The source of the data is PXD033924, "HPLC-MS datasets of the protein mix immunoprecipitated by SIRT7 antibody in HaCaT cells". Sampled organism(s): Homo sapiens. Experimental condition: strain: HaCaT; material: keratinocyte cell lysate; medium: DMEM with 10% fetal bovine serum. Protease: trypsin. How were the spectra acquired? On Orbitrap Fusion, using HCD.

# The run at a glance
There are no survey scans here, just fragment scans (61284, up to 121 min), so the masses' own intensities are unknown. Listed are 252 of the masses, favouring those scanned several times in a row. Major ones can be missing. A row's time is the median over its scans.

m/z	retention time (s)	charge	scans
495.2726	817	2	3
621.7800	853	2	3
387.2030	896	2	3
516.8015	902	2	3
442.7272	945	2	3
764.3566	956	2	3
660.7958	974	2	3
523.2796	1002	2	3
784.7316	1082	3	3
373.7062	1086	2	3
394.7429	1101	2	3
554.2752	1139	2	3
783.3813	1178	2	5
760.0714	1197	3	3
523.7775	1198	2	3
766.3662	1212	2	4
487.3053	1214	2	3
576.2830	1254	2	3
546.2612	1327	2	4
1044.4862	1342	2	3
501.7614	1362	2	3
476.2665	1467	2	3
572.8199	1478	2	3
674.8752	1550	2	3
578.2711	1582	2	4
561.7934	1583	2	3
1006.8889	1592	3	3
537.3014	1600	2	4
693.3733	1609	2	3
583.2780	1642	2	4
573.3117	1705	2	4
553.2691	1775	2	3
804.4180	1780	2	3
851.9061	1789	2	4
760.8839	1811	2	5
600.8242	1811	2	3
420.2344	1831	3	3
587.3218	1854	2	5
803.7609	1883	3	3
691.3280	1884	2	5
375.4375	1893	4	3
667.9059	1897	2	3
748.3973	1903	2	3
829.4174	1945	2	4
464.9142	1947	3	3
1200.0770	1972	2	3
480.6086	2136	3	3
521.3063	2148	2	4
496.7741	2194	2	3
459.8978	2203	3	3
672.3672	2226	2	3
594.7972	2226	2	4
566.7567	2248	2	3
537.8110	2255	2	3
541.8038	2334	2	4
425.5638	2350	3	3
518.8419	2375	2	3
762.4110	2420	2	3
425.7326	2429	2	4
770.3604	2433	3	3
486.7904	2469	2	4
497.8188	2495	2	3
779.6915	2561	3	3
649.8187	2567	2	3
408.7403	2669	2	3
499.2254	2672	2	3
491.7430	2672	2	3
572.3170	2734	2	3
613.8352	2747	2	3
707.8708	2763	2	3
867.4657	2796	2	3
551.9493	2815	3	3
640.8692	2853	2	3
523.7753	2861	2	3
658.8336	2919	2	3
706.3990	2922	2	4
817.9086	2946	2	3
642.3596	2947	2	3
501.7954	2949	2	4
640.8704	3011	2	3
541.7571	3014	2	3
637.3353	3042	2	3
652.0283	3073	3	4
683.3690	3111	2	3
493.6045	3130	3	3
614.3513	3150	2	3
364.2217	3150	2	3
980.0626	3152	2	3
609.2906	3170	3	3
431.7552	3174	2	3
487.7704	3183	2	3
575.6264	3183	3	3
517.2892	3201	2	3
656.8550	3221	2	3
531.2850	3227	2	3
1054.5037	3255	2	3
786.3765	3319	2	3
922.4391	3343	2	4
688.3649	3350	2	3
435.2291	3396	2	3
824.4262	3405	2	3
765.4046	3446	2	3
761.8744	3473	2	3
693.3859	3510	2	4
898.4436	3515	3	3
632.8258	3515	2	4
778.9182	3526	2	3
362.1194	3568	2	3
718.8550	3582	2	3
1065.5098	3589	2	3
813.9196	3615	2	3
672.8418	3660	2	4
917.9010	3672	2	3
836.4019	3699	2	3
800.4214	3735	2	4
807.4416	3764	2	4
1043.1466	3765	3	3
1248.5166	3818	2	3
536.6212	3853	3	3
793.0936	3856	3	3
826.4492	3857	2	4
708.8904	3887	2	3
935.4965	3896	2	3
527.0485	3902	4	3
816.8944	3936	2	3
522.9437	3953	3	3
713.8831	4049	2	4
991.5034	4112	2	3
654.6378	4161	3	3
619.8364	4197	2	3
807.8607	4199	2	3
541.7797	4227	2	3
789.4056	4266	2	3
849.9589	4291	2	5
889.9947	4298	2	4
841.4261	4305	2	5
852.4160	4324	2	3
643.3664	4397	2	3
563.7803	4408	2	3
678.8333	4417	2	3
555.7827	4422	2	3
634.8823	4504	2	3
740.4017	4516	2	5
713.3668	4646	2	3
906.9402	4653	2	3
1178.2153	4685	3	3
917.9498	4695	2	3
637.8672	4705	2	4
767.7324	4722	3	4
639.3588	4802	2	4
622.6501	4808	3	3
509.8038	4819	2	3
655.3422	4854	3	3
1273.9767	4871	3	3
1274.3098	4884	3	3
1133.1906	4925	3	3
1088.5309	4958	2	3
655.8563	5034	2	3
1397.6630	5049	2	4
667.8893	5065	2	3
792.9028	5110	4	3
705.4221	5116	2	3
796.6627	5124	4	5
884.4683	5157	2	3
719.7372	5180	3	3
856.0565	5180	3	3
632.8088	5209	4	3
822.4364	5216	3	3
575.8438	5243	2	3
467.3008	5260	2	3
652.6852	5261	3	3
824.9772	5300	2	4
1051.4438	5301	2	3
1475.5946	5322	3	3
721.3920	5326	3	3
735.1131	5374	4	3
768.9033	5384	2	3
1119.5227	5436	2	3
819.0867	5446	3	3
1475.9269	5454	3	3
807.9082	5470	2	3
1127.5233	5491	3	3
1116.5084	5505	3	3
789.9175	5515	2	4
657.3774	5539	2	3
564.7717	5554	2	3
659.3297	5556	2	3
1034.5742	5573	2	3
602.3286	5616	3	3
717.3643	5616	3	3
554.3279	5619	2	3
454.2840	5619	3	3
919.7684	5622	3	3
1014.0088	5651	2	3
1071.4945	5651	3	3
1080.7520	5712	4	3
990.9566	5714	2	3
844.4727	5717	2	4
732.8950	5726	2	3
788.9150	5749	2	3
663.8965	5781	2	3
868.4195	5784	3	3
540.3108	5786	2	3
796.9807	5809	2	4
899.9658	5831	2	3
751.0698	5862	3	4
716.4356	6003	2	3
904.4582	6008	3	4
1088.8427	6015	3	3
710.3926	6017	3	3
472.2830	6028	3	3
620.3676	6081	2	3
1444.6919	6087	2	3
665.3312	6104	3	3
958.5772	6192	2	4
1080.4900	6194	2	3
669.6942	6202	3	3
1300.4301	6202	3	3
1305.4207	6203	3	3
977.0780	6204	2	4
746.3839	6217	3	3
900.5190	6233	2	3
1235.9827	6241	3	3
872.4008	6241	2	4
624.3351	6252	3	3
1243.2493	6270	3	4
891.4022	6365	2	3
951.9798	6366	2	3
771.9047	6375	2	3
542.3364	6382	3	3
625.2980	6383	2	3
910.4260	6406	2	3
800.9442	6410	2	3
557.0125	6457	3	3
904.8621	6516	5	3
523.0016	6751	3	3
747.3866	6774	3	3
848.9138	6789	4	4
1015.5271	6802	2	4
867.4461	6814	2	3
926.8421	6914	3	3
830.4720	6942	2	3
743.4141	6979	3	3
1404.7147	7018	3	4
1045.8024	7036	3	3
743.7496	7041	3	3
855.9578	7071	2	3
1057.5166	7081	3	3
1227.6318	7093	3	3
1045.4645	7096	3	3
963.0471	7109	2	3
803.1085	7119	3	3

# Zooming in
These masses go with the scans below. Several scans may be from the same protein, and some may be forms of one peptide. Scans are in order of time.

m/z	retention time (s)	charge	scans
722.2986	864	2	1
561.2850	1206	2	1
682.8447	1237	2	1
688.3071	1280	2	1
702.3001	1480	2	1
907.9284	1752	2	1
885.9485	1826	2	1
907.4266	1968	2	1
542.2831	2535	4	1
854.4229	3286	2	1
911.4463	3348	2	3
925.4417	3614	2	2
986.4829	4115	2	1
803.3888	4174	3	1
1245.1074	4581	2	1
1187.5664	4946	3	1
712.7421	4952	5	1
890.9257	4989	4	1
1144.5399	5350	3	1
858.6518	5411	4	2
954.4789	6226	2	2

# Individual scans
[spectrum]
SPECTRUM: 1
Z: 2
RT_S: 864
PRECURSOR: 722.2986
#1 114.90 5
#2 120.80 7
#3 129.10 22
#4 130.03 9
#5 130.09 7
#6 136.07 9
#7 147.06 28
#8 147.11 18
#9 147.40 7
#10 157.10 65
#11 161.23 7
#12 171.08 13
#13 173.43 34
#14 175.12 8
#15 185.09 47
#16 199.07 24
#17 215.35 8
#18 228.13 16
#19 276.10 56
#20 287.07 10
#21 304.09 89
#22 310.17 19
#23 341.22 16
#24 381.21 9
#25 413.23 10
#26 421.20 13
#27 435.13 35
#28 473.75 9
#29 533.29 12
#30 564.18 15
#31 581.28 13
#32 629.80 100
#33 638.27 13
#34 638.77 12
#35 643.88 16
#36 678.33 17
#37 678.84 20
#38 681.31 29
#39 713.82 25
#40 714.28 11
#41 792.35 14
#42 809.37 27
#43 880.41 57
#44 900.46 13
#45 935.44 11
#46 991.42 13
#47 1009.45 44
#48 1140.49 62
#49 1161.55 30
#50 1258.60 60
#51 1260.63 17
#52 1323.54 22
Ion assignments:
129.10: y1-H2O
130.09: y1-NH3
136.07: imm Y
147.06: a1
147.11: y1
276.10: a2
304.09: b2
310.17: y2
421.20: y3-H2O
435.13: b3
564.18: b4
681.31: y5
792.35: y6-NH3
809.37: y6
880.41: y7
1009.45: y8
1140.49: y9
Top candidate: C[+71.0371]EMEAQNQEYK
Probability: 90%
Alternatives: nothing close

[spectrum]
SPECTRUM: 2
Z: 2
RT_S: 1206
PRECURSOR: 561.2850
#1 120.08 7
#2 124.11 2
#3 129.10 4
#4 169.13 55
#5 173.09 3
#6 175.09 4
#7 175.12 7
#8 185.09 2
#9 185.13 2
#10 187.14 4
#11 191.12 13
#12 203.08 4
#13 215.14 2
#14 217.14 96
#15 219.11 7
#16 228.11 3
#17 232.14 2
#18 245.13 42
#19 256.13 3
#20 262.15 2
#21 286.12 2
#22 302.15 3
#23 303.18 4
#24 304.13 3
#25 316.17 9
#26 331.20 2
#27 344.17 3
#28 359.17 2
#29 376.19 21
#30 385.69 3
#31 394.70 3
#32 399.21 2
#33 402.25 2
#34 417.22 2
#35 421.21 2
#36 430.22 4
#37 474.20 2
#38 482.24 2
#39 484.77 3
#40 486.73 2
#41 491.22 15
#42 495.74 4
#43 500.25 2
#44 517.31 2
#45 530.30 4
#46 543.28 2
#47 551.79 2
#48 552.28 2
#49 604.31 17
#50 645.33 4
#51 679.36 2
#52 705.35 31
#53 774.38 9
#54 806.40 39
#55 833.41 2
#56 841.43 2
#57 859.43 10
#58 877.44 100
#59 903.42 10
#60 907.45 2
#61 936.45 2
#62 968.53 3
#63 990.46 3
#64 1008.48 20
Ion assignments:
173.09: internal AT
175.09: internal MA-CO
175.12: y1
187.14: internal TI-CO
203.08: internal MA
215.14: internal TI
217.14: a2
245.13: b2
262.15: y2
286.12: internal MAT-H2O
304.13: internal MAT
316.17: b3
344.17: y6-H2O²⁺
359.17: y3-NH3
376.19: y3
394.70: y7-H2O²⁺
399.21: b4-H2O
417.22: b4
430.22: y8-H2O²⁺
474.20: y4-NH3
491.22: y4
495.74: y9-H2O²⁺
500.25: b5-H2O
552.28: prec-H2O²⁺
604.31: y5
705.35: y6
806.40: y7
859.43: y8-H2O
877.44: y8
990.46: y9-H2O
1008.48: y9
Top candidate: IMATTIDNSR
Probability: 99%
Alternatives: nothing close

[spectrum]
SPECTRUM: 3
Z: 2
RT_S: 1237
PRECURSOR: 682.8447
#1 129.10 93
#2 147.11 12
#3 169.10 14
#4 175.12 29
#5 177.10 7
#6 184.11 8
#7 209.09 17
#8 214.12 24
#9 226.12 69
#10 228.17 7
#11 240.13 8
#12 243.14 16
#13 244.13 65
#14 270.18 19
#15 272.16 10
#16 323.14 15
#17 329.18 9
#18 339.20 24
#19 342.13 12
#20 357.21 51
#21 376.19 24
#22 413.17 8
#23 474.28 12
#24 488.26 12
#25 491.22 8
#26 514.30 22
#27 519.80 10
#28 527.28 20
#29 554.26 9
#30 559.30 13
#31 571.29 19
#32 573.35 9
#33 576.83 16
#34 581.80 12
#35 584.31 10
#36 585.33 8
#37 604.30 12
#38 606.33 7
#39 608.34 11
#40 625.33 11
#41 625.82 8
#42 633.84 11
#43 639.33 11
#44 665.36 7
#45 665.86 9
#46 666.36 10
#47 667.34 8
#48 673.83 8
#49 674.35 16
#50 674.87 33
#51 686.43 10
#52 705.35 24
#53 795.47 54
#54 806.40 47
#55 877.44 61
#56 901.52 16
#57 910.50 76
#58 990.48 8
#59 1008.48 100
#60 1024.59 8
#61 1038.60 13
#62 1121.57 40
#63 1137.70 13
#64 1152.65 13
Relative to scan 2, the neutral mass is about 243.12 Da heavier. Recurring here: scan 2's y1, y3, y4, y5, y6, y7, y8 and y9. Moved by the same mass: that scan's b2 to 488.26 (b4 here), b3 to 559.30 (b5 here).
Ion assignments:
175.12: y1
226.12: b2-H2O
244.13: b2
339.20: b3-H2O
357.21: b3
376.19: y3
488.26: b4
491.22: y4
559.30: b5
604.30: y5
625.33: y11²⁺
673.83: prec-H2O²⁺
705.35: y6
806.40: y7
877.44: y8
990.48: y9-H2O
1008.48: y9
1121.57: y10
Top candidate: DKIMATTIDNSR
Probability: 99%
Alternatives: nothing close

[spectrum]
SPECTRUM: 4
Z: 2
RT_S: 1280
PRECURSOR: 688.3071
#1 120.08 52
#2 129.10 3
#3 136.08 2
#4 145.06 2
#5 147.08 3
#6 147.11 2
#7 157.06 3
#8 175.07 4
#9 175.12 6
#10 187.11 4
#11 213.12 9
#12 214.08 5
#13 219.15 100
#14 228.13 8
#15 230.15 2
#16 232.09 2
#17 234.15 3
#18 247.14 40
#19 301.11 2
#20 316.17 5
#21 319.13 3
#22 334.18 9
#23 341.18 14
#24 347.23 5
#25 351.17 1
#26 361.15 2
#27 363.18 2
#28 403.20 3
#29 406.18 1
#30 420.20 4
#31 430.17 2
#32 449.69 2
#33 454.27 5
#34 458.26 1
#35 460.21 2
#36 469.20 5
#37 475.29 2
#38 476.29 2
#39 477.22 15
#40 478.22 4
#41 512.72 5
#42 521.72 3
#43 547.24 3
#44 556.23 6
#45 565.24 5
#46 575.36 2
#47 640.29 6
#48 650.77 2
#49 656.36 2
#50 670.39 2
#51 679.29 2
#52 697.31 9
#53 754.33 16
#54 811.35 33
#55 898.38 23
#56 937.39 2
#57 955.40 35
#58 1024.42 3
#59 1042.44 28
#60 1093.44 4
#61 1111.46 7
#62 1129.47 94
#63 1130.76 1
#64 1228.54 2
Ion assignments:
120.08: imm F
136.08: imm Y
145.06: internal SG
147.08: internal SS-CO
157.06: internal SS-H2O
175.07: internal SS
175.12: y1
187.11: internal VS
214.08: internal SSG-H2O
219.15: a2
232.09: internal SSG
247.14: b2
316.17: b3-H2O
319.13: internal SSGS
334.18: b3
363.18: y3
403.20: b4-H2O
406.18: y9²⁺
420.20: y4
449.69: y10²⁺
469.20: y11-H2O²⁺
477.22: y5
512.72: y12-H2O²⁺
521.72: y12²⁺
556.23: y13-H2O²⁺
565.24: y13²⁺
640.29: y6
697.31: y7
754.33: y8
811.35: y9
898.38: y10
937.39: y11-H2O
955.40: y11
1024.42: y12-H2O
1042.44: y12
1111.46: y13-H2O
1129.47: y13
1228.54: y14
Top candidate: FVSSGSGGGYGGGMR
Probability: 99%
Alternatives: nothing close

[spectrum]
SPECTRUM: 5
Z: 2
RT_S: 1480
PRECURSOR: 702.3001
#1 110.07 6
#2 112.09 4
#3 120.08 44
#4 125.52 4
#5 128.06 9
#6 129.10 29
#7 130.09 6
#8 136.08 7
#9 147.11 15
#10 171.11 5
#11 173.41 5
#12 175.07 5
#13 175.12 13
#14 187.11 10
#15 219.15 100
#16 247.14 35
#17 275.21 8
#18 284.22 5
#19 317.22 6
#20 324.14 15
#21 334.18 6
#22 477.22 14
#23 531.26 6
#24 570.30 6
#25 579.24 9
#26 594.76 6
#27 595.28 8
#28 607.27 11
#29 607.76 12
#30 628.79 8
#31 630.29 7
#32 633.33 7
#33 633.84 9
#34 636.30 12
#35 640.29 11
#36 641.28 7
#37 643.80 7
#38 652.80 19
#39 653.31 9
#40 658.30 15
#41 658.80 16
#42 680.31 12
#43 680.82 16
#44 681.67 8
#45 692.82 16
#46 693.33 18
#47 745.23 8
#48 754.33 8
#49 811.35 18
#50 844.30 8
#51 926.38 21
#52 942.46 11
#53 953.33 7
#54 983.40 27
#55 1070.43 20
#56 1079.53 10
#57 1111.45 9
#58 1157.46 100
Against scan 4, the neutral mass is about 27.99 Da heavier. Shared peaks include scan 4's b2, b3, y1, y5, y6, y8 and y9. Shifted by that mass, divided by the ion's charge: scan 4's y10 to 926.38, y11 to 983.40, y12 to 1070.43, y13 to 1157.46, y13²⁺ to 579.24.
Ion assignments:
112.09: imm R-NH3
120.08: imm F
136.08: imm Y
175.07: internal SS
175.12: y1
187.11: internal VS
219.15: a2
247.14: b2
334.18: b3
477.22: y5
579.24: y13²⁺
640.29: y6
754.33: y8
811.35: y9
926.38: y10
983.40: y11
1070.43: y12
1157.46: y13
Top candidate: FVSSGS(fo)GGGYGGGMR
Probability: 90%
Alternatives: nothing close

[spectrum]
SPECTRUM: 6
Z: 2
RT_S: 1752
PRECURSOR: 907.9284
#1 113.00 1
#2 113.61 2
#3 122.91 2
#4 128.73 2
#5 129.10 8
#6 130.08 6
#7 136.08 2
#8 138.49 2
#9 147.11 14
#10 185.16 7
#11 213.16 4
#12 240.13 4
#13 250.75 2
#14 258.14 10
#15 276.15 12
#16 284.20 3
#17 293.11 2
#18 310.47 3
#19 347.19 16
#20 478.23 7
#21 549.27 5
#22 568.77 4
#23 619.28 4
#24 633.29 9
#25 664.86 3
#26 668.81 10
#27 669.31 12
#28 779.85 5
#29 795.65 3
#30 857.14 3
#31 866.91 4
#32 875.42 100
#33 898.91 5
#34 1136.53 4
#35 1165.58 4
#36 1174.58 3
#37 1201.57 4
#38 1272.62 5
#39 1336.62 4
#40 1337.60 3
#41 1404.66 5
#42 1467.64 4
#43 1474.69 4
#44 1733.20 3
Ion assignments:
129.10: y1-H2O
130.08: y1-NH3
136.08: imm Y
147.11: y1
185.16: a2
213.16: b2
258.14: y2-H2O
276.15: y2
284.20: b3
293.11: internal YE
347.19: y3
478.23: y4
549.27: y5
568.77: b9²⁺
619.28: y10-NH3²⁺
633.29: b10²⁺
668.81: b11²⁺
669.31: b11²⁺ 13C
875.42: prec-CH4SO²⁺
898.91: prec-NH3²⁺
1136.53: b9
1336.62: b11
1467.64: b12
1474.69: b13-CH4SO
Top candidate: VLAEM(ox)REQYEAMAEK via the M+1 peak
Probability: 95%
Alternatives: nothing close

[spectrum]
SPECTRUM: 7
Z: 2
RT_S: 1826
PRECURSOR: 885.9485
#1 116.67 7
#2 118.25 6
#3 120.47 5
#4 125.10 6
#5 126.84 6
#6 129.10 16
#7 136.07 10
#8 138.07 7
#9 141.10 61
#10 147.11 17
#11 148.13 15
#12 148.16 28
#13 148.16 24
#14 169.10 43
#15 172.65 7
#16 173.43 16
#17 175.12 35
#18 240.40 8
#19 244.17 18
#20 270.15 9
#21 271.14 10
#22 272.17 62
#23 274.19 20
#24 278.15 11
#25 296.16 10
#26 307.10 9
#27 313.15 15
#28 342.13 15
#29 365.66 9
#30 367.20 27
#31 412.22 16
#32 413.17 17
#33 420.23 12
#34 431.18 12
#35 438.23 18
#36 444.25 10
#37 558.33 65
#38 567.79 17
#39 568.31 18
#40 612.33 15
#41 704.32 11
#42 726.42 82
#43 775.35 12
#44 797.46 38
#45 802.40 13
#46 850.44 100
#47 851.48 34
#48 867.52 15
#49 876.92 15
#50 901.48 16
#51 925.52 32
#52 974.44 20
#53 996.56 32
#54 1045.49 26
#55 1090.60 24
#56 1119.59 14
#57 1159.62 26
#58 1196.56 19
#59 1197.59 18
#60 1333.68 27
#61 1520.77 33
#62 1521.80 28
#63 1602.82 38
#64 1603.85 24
Ion assignments:
129.10: y1-H2O
136.07: imm Y
141.10: a2
147.11: y1
169.10: b2
270.15: internal PTA
271.14: internal AGAA
278.15: internal PPT-H2O
296.16: internal PPT
313.15: internal PSQ
367.20: b4
412.22: internal PSQV
420.23: b5-H2O
438.23: b5
444.25: y4-NH3
558.33: y5
726.42: y7
775.35: b7
797.46: y8
850.44: y17²⁺
851.48: y9-NH3
925.52: y10
974.44: b10
996.56: y11
1045.49: b11
1159.62: y12
1333.68: y13
1602.82: y16
Top candidate: APPTAC[+71.0371]YAGAAPAPSQVK
Probability: 90%
Alternatives: nothing close

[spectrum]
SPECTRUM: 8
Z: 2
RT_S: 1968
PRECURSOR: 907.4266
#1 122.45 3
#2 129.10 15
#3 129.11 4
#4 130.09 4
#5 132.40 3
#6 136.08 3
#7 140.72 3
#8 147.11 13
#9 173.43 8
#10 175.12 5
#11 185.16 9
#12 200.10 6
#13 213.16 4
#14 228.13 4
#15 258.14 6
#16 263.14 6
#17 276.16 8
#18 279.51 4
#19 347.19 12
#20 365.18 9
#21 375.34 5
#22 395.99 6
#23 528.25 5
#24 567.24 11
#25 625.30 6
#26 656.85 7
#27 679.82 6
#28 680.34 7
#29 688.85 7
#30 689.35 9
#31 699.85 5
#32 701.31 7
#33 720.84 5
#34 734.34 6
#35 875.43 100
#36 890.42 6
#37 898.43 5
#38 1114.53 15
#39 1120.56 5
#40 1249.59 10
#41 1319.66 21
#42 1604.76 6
Ion assignments:
129.10: y1-H2O
130.09: y1-NH3
136.08: imm Y
147.11: y1
185.16: a2
213.16: b2
258.14: y2-H2O
276.16: y2
347.19: y3
625.30: b10²⁺
701.31: y11²⁺
734.34: b12²⁺
875.43: prec-CH4SO²⁺
898.43: prec-H2O²⁺
1120.56: b9
1249.59: b10
Top candidate: VLAEMREQYEAM(ox)AEK
Probability: 99%
Alternatives: nothing close

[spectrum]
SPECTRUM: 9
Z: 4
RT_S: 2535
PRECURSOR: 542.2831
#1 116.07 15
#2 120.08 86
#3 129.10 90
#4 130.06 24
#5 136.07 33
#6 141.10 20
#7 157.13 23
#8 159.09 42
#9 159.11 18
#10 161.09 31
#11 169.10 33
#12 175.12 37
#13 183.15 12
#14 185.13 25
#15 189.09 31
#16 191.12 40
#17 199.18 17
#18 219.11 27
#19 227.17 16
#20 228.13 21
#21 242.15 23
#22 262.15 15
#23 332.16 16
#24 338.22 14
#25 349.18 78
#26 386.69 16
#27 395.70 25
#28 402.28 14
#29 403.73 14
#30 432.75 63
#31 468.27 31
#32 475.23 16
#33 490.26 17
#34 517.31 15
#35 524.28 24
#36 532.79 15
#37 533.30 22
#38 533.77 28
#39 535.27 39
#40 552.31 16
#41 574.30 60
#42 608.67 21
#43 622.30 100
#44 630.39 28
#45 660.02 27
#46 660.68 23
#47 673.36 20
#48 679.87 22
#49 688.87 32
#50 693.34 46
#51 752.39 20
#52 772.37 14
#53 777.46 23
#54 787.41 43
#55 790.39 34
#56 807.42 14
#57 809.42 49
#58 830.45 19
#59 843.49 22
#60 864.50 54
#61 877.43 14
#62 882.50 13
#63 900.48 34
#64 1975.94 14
Ion assignments:
120.08: imm F
136.07: imm Y
141.10: internal PA-CO
157.13: internal IA-CO
159.09: imm W
161.09: a2
169.10: internal PA
175.12: y1
185.13: internal IA
189.09: b2
262.15: y2
332.16: y3-NH3
349.18: y3
386.69: y7-H2O²⁺
395.70: y7²⁺
535.27: y4
622.30: y5
660.02: y18³⁺
679.87: b13-H2O²⁺
688.87: b13²⁺
693.34: y6
752.39: y14-NH3²⁺
772.37: y7-H2O
790.39: y7
807.42: b16-H2O²⁺
809.42: y15²⁺
830.45: b8
Top candidate: TSGFRPIAKPAYSPASWSSR
Probability: 99%
Alternatives: nothing close

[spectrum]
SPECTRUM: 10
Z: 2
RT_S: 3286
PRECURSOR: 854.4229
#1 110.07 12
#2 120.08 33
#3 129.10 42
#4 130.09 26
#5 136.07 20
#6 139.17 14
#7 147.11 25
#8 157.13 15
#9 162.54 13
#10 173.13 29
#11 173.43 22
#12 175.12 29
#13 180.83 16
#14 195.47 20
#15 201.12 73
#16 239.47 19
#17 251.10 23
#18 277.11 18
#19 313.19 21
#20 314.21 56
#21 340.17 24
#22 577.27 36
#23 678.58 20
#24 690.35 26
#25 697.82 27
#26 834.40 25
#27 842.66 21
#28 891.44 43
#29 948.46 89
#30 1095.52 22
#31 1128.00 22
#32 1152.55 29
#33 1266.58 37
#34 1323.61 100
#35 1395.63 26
Ion assignments:
120.08: imm F
173.13: a2
175.12: y1
201.12: b2
314.21: b3
577.27: y7
690.35: y8
697.82: y18²⁺
834.40: y10
891.44: y11
948.46: y12
1095.52: y13
1152.55: y14
1266.58: y16
1323.61: y17
Top candidate: SLLAGGGGFGGGSLSGGGGSR
Probability: 99%
Alternatives: nothing close

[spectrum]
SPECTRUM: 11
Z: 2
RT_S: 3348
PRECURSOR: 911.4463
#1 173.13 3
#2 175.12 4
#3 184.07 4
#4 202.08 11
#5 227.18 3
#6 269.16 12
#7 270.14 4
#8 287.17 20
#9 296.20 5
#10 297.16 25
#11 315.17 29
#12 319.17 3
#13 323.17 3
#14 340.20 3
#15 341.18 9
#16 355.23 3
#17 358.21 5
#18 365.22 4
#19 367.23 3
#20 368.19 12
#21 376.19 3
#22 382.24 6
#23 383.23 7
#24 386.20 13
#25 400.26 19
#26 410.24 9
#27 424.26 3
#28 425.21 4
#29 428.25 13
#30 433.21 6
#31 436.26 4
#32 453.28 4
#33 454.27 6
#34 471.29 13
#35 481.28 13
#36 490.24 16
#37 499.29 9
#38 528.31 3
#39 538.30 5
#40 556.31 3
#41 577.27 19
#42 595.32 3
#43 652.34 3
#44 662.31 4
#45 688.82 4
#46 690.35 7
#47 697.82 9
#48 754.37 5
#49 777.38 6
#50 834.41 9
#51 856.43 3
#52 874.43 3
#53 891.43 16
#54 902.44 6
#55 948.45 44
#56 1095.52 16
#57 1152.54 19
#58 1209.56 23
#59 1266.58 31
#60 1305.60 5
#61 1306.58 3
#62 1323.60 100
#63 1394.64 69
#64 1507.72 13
Compared with scan 10, the neutral mass is about 114.05 Da heavier. Shared peaks include that scan's y10, y11, y12, y13, y14, y16, y17 and y18²⁺. Moved by the same mass: that scan's b2 to 315.17 (b4 here), b3 to 428.25 (b5 here).
Ion assignments:
175.12: y1
184.07: b3-H2O
202.08: b3
227.18: internal LL
287.17: a4
297.16: b4-H2O
315.17: b4
319.17: y3
355.23: internal LLAG
376.19: y4
400.26: a5
410.24: b5-H2O
428.25: b5
433.21: y5
471.29: a6
481.28: b6-H2O
490.24: y6
499.29: b6
528.31: a7
538.30: b7-H2O
556.31: b7
577.27: y7
595.32: b8-H2O
652.34: b9-H2O
662.31: y17²⁺
688.82: y18-H2O²⁺
690.35: y8
697.82: y18²⁺
754.37: y19²⁺
777.38: y9
834.41: y10
856.43: b11-H2O
874.43: b11
891.43: y11
902.44: prec-H2O²⁺
948.45: y12
1095.52: y13
1152.54: y14
1209.56: y15
1266.58: y16
1305.60: y17-H2O
1306.58: y17-NH3
1323.60: y17
1394.64: y18
1507.72: y19
Top candidate: GGSLLAGGGGFGGGSLSGGGGSR
Probability: 99%
Alternatives: nothing close

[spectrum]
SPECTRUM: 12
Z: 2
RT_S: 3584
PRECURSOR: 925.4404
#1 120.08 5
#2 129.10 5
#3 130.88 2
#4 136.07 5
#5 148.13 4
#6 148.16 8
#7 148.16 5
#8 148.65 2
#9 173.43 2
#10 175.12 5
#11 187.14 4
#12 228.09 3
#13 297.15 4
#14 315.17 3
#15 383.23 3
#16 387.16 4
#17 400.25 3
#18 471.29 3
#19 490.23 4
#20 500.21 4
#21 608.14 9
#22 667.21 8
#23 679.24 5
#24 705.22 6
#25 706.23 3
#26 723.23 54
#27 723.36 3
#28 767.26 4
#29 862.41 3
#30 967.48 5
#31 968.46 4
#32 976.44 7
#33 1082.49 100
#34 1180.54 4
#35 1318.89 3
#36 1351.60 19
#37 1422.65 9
Ion assignments:
120.08: imm F
175.12: y1
297.15: b4-H2O
315.17: b4
490.23: y6
862.41: y10
976.44: y12
1180.54: y14
1351.60: y17
1422.65: y18
Top candidate: GGSLLAGGGGFGGGS(fo)LSGGGGSR
Probability: 20%
Alternatives: GGSLLAGGGGFGGGSLS(fo)GGGGSR 20%
The fragments leave the site open.

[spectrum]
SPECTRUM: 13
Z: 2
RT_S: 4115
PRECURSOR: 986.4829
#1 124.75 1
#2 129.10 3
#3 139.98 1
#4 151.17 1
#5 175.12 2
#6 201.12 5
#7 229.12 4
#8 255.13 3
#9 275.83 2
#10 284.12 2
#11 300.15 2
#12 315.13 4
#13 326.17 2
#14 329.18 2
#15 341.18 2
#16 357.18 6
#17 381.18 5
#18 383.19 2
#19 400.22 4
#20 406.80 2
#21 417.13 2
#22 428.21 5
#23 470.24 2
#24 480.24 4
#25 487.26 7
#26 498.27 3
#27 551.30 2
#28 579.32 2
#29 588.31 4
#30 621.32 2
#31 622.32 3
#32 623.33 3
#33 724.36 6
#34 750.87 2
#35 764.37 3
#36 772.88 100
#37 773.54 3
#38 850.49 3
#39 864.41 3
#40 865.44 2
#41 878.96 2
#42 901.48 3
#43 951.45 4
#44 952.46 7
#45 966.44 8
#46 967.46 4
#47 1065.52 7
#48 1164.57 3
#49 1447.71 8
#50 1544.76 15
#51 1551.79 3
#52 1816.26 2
Ion assignments:
175.12: y1
201.12: a2
229.12: b2
284.12: internal PGE
300.15: b3
329.18: a4
357.18: b4
381.18: internal PPGE
383.19: internal PGEV
400.22: a5
428.21: b5
470.24: y4-NH3
480.24: internal PPGEV
487.26: y4
579.32: internal PPGEVV
588.31: y5
622.32: b7
724.36: y13²⁺
764.37: y14-NH3²⁺
772.88: y14²⁺
966.44: y8
1065.52: y9
1164.57: y10
1447.71: y13
1544.76: y14
Top candidate: DLAGAPPGEVVGC[+71.0371]FTPQSR
Probability: 90%
Alternatives: nothing close

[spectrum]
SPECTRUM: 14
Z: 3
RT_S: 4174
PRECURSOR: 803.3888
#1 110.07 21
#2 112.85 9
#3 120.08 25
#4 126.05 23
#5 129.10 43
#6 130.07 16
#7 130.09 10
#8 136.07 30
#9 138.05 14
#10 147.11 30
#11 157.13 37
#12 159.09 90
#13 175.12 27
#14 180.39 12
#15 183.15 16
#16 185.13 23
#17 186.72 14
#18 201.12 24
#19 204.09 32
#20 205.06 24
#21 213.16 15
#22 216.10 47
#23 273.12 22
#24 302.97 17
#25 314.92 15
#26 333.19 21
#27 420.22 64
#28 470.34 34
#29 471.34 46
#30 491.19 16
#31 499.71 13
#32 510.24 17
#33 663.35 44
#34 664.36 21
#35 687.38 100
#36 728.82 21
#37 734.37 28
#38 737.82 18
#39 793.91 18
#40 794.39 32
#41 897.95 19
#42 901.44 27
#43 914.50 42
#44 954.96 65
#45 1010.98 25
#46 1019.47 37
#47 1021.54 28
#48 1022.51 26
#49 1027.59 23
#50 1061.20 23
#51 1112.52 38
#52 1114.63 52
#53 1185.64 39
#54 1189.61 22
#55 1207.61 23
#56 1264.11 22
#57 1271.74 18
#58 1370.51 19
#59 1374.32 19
Ion assignments:
110.07: imm H
136.07: imm Y
157.13: a2
159.09: imm W
175.12: y1
185.13: b2
663.35: y6
728.82: b13-H2O²⁺
734.37: y7
737.82: b13²⁺
954.96: y18²⁺
1010.98: y19-NH3²⁺
1019.47: y19²⁺
1021.54: y10
1112.52: y20²⁺
1189.61: y12-H2O
1207.61: y12
Top candidate: ALWEN(deam)GTYQHSVSSLASVSSQR
Probability: 80%
Alternatives: nothing close

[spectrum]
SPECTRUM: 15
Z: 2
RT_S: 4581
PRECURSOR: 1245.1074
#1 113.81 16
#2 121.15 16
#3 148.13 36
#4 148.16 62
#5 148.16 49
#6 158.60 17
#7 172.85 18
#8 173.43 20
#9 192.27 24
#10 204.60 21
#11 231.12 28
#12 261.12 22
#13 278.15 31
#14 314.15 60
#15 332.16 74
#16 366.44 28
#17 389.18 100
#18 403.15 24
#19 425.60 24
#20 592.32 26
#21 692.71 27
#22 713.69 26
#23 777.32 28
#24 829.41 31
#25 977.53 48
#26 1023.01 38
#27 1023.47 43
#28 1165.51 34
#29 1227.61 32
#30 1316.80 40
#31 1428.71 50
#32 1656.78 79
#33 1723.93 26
Ion assignments:
231.12: b2
314.15: b3-H2O
332.16: b3
389.18: internal PYQ
777.32: y7
1656.78: y16
Top candidate: VMTIPYQPMPASSPVIC[+71.0371]AGGQDR
Probability: 60%
Alternatives: nothing close

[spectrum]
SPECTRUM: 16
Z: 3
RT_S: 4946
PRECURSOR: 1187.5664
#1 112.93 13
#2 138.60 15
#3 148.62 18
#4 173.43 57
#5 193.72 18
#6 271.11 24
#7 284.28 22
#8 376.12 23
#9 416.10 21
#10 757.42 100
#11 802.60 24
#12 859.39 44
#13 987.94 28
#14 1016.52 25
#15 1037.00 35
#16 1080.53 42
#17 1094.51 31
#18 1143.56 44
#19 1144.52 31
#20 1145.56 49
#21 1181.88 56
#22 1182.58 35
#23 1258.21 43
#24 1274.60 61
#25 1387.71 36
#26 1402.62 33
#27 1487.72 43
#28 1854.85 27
Ion assignments:
376.12: internal EMD
757.42: y7
859.39: b14²⁺
1037.00: b18²⁺
1143.56: b20²⁺
1145.56: y11
1274.60: y12
1487.72: y14
Top candidate: KNHEEEMKEFSSQLAGQVNVEMDAAPGVDLTR via the M+1 peak
Probability: 55%
Alternatives: nothing close

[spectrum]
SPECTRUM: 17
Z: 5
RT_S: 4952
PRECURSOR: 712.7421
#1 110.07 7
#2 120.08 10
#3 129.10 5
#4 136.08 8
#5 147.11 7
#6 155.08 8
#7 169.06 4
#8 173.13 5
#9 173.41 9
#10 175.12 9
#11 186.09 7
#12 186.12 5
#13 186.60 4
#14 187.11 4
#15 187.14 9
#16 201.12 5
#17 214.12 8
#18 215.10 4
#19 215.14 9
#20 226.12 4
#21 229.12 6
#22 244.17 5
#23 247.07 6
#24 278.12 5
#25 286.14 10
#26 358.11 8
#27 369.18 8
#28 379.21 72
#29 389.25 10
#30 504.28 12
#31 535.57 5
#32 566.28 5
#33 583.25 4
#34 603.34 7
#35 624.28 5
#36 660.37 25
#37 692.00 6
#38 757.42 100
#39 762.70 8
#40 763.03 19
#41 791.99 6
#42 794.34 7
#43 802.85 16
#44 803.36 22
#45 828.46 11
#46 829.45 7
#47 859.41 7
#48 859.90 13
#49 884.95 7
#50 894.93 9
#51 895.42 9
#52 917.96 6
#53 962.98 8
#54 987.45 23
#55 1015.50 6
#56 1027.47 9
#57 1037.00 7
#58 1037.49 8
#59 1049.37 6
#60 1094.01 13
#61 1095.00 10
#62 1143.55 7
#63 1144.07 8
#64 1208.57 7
Ion assignments:
110.07: imm H
120.08: imm F
155.08: internal PG
175.12: y1
186.09: internal GQ
186.12: y3-H2O²⁺
187.11: internal VD-CO
187.14: internal LT-CO
201.12: internal VE-CO
214.12: internal VN
215.10: internal VD
215.14: internal LT
226.12: b2-NH3
229.12: internal VE
247.07: internal MD
369.18: internal PGVD
379.21: y7²⁺
389.25: y3
504.28: y4
535.57: b13³⁺
603.34: y5
660.37: y6
757.42: y7
762.70: b20³⁺
763.03: b20³⁺ 13C
794.34: b13-NH3²⁺
802.85: b13²⁺
803.36: b13²⁺ 13C
828.46: y8
894.93: b15²⁺
987.45: b17²⁺
1037.00: b18²⁺
1094.01: b19²⁺
1143.55: b20²⁺
Top candidate: KNHEEEMKEFSSQLAGQVNVEMDAAPGVDLTR
Probability: 90%
Alternatives: nothing close

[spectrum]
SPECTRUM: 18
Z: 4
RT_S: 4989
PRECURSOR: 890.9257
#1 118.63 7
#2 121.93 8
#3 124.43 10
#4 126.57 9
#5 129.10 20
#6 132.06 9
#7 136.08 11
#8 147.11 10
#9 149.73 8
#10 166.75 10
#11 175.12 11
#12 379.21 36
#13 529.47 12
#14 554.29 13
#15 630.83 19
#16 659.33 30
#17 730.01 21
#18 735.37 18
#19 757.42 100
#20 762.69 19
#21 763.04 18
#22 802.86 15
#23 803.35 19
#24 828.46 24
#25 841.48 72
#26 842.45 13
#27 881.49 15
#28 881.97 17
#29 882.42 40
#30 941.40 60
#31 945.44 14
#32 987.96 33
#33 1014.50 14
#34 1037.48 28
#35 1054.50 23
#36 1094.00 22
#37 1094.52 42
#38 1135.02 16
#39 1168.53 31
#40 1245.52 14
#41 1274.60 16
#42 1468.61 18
Ion assignments:
175.12: y1
379.21: y7²⁺
735.37: y14-H2O²⁺
757.42: y7
762.69: b20³⁺
802.86: b13²⁺
828.46: y8
881.49: y9-H2O
1094.00: b19²⁺
1135.02: b20-NH3²⁺
1274.60: y12
Top candidate: KNHEEEMKEFSSQLAGQVNVEMDAAPGVDLTR via the M+1 peak
Probability: 50%
Alternatives: KN(deam)HEEEMKEFSSQLAGQVNVEMDAAPGVDLTR 5%
Either deamidation, or the instrument picked a heavier isotope.

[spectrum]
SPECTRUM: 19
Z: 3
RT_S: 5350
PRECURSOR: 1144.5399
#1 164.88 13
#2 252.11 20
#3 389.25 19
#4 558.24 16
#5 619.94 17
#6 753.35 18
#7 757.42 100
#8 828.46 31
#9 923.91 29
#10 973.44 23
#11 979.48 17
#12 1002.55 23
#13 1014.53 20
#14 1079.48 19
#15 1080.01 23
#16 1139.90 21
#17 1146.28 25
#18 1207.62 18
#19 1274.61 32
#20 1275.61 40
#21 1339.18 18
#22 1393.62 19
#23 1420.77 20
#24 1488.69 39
Against scan 17, the neutral mass is about 128.08 Da lighter. The peaks in common include that scan's y3, y7 and y8.
Ion assignments:
252.11: b2
389.25: y3
757.42: y7
828.46: y8
1014.53: y10
1274.61: y12
1275.61: y12 13C
Top candidate: NHEEEMKEFSSQLAGQVNVEMDAAPGVDLTR
Probability: 60%
Alternatives: nothing close

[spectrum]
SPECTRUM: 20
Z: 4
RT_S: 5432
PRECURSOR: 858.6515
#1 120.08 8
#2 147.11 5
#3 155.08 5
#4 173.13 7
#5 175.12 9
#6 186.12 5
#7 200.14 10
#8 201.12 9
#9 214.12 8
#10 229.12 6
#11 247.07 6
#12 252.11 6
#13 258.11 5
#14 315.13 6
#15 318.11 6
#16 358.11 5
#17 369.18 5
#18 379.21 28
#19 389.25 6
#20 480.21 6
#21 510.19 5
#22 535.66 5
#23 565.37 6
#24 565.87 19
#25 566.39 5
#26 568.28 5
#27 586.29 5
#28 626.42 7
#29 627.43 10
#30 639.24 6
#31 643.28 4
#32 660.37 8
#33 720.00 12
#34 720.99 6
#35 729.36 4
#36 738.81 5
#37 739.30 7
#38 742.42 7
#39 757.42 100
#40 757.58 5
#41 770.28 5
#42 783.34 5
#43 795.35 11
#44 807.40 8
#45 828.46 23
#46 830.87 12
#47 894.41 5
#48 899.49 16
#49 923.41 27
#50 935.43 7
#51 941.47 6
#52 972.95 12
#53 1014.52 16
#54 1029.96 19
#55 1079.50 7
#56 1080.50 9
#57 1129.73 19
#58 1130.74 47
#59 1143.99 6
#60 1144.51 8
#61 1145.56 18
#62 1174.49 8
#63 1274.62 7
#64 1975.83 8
Compared with scan 17, this peptide measures about 128.10 Da lighter. Shared peaks include scan 17's y1, y3, y6, y7, y7²⁺ and y8. Moved by the same mass, divided by the ion's charge: that scan's b13²⁺ to 738.81 (b12²⁺ here), b15²⁺ to 830.87 (b14²⁺ here), b17²⁺ to 923.41 (b16²⁺ here), b18²⁺ to 972.95 (b17²⁺ here), b19²⁺ to 1029.96 (b18²⁺ here).
Ion assignments:
120.08: imm F
155.08: internal PG
175.12: y1
186.12: y3-H2O²⁺
201.12: internal VE-CO
214.12: internal VN
229.12: internal VE
247.07: internal MD
252.11: b2
258.11: internal DAA
318.11: internal MDA
379.21: y7²⁺
389.25: y3
510.19: b4
639.24: b5
660.37: y6
720.00: b19³⁺
738.81: b12²⁺
757.42: y7
770.28: b6
795.35: b13²⁺
828.46: y8
830.87: b14²⁺
899.49: y9
923.41: b16²⁺
972.95: b17²⁺
1014.52: y10
1029.96: b18²⁺
1079.50: b19²⁺
1145.56: y11
1174.49: b9
Top candidate: NHEEEMKEFSSQLAGQVNVEMDAAPGVDLTR
Probability: 99%
Alternatives: nothing close

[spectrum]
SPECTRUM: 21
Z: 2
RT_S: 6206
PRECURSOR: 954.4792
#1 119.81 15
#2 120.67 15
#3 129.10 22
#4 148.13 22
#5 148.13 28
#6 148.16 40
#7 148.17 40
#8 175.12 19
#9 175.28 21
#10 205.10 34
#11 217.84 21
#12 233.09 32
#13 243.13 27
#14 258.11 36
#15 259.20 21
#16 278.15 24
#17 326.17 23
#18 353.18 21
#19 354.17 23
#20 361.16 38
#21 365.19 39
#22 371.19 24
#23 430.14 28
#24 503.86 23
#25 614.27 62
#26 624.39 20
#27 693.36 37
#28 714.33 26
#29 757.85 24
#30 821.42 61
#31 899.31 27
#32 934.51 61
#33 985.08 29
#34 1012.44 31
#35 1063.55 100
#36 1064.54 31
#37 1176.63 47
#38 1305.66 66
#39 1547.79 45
Ion assignments:
129.10: y1-H2O
205.10: a2
233.09: b2
243.13: internal EL
258.11: internal QE
278.15: y2
353.18: internal QEL-H2O
361.16: b3
365.19: y3
371.19: internal QEL
693.36: y6
821.42: y7
934.51: y8
1063.55: y9
1176.63: y10
1305.66: y11
1547.79: y13
Top candidate: TMQELEIELQSQLSMK
Probability: 99%
Alternatives: nothing close

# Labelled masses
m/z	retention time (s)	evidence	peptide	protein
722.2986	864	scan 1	C[+71.0371]EMEAQNQEYK	KRT15 (or a close relative)
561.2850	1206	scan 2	IMATTIDNSR	KRT15 (or a close relative)
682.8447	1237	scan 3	DKIMATTIDNSR	KRT15 (or a close relative)
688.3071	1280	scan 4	FVSSGSGGGYGGGMR	KRT15 (or a close relative)
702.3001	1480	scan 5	FVSSGS(fo)GGGYGGGMR	KRT15 (or a close relative)
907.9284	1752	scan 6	VLAEM(ox)REQYEAMAEK via the M+1 peak	KRT15 (or a close relative)
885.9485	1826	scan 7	APPTAC[+71.0371]YAGAAPAPSQVK	CEBPB
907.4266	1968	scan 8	VLAEMREQYEAM(ox)AEK	KRT15 (or a close relative)
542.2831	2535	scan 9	TSGFRPIAKPAYSPASWSSR	PKP3
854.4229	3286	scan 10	SLLAGGGGFGGGSLSGGGGSR	KRT15 (or a close relative)
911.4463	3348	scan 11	GGSLLAGGGGFGGGSLSGGGGSR	KRT15 (or a close relative)
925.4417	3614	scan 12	GGSLLAGGGGFGGGS(fo)LSGGGGSR (only a guess)	KRT15 (or a close relative), if the peptide is right
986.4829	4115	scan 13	DLAGAPPGEVVGC[+71.0371]FTPQSR	PKP3
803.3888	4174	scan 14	ALWEN(deam)GTYQHSVSSLASVSSQR (uncertain)	FAM83B, if the peptide is right
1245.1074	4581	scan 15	VMTIPYQPMPASSPVIC[+71.0371]AGGQDR (uncertain)	PCBP1, if the peptide is right
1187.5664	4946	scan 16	KNHEEEMKEFSSQLAGQVNVEMDAAPGVDLTR via the M+1 peak (uncertain)	KRT15 (or a close relative), if the peptide is right
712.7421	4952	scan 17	KNHEEEMKEFSSQLAGQVNVEMDAAPGVDLTR	KRT15 (or a close relative)
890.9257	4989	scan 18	KNHEEEMKEFSSQLAGQVNVEMDAAPGVDLTR via the M+1 peak (only a guess)	KRT15 (or a close relative), if the peptide is right
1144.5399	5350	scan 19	NHEEEMKEFSSQLAGQVNVEMDAAPGVDLTR (uncertain)	KRT15 (or a close relative), if the peptide is right
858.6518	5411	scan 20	NHEEEMKEFSSQLAGQVNVEMDAAPGVDLTR	KRT15 (or a close relative)
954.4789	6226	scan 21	TMQELEIELQSQLSMK	KRT15 (or a close relative)

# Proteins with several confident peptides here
- Scans 1, 2, 3, 4, 5, 6, 8, 10, 11, 17, 20 and 21: 10 peptides of Keratin, type I cytoskeletal 15 (KRT15, P19012). These scans cover residues 20-42, 51-65, 165-176, 242-288, 328-343 and 380-390 of its 456 residues. Scans 12, 16, 18 and 19 may belong here too.
- Scans 9 and 13: 2 peptides of Plakophilin-3 (PKP3, Q9Y446). These scans cover residues 103-122 and 557-575 of its 797 residues.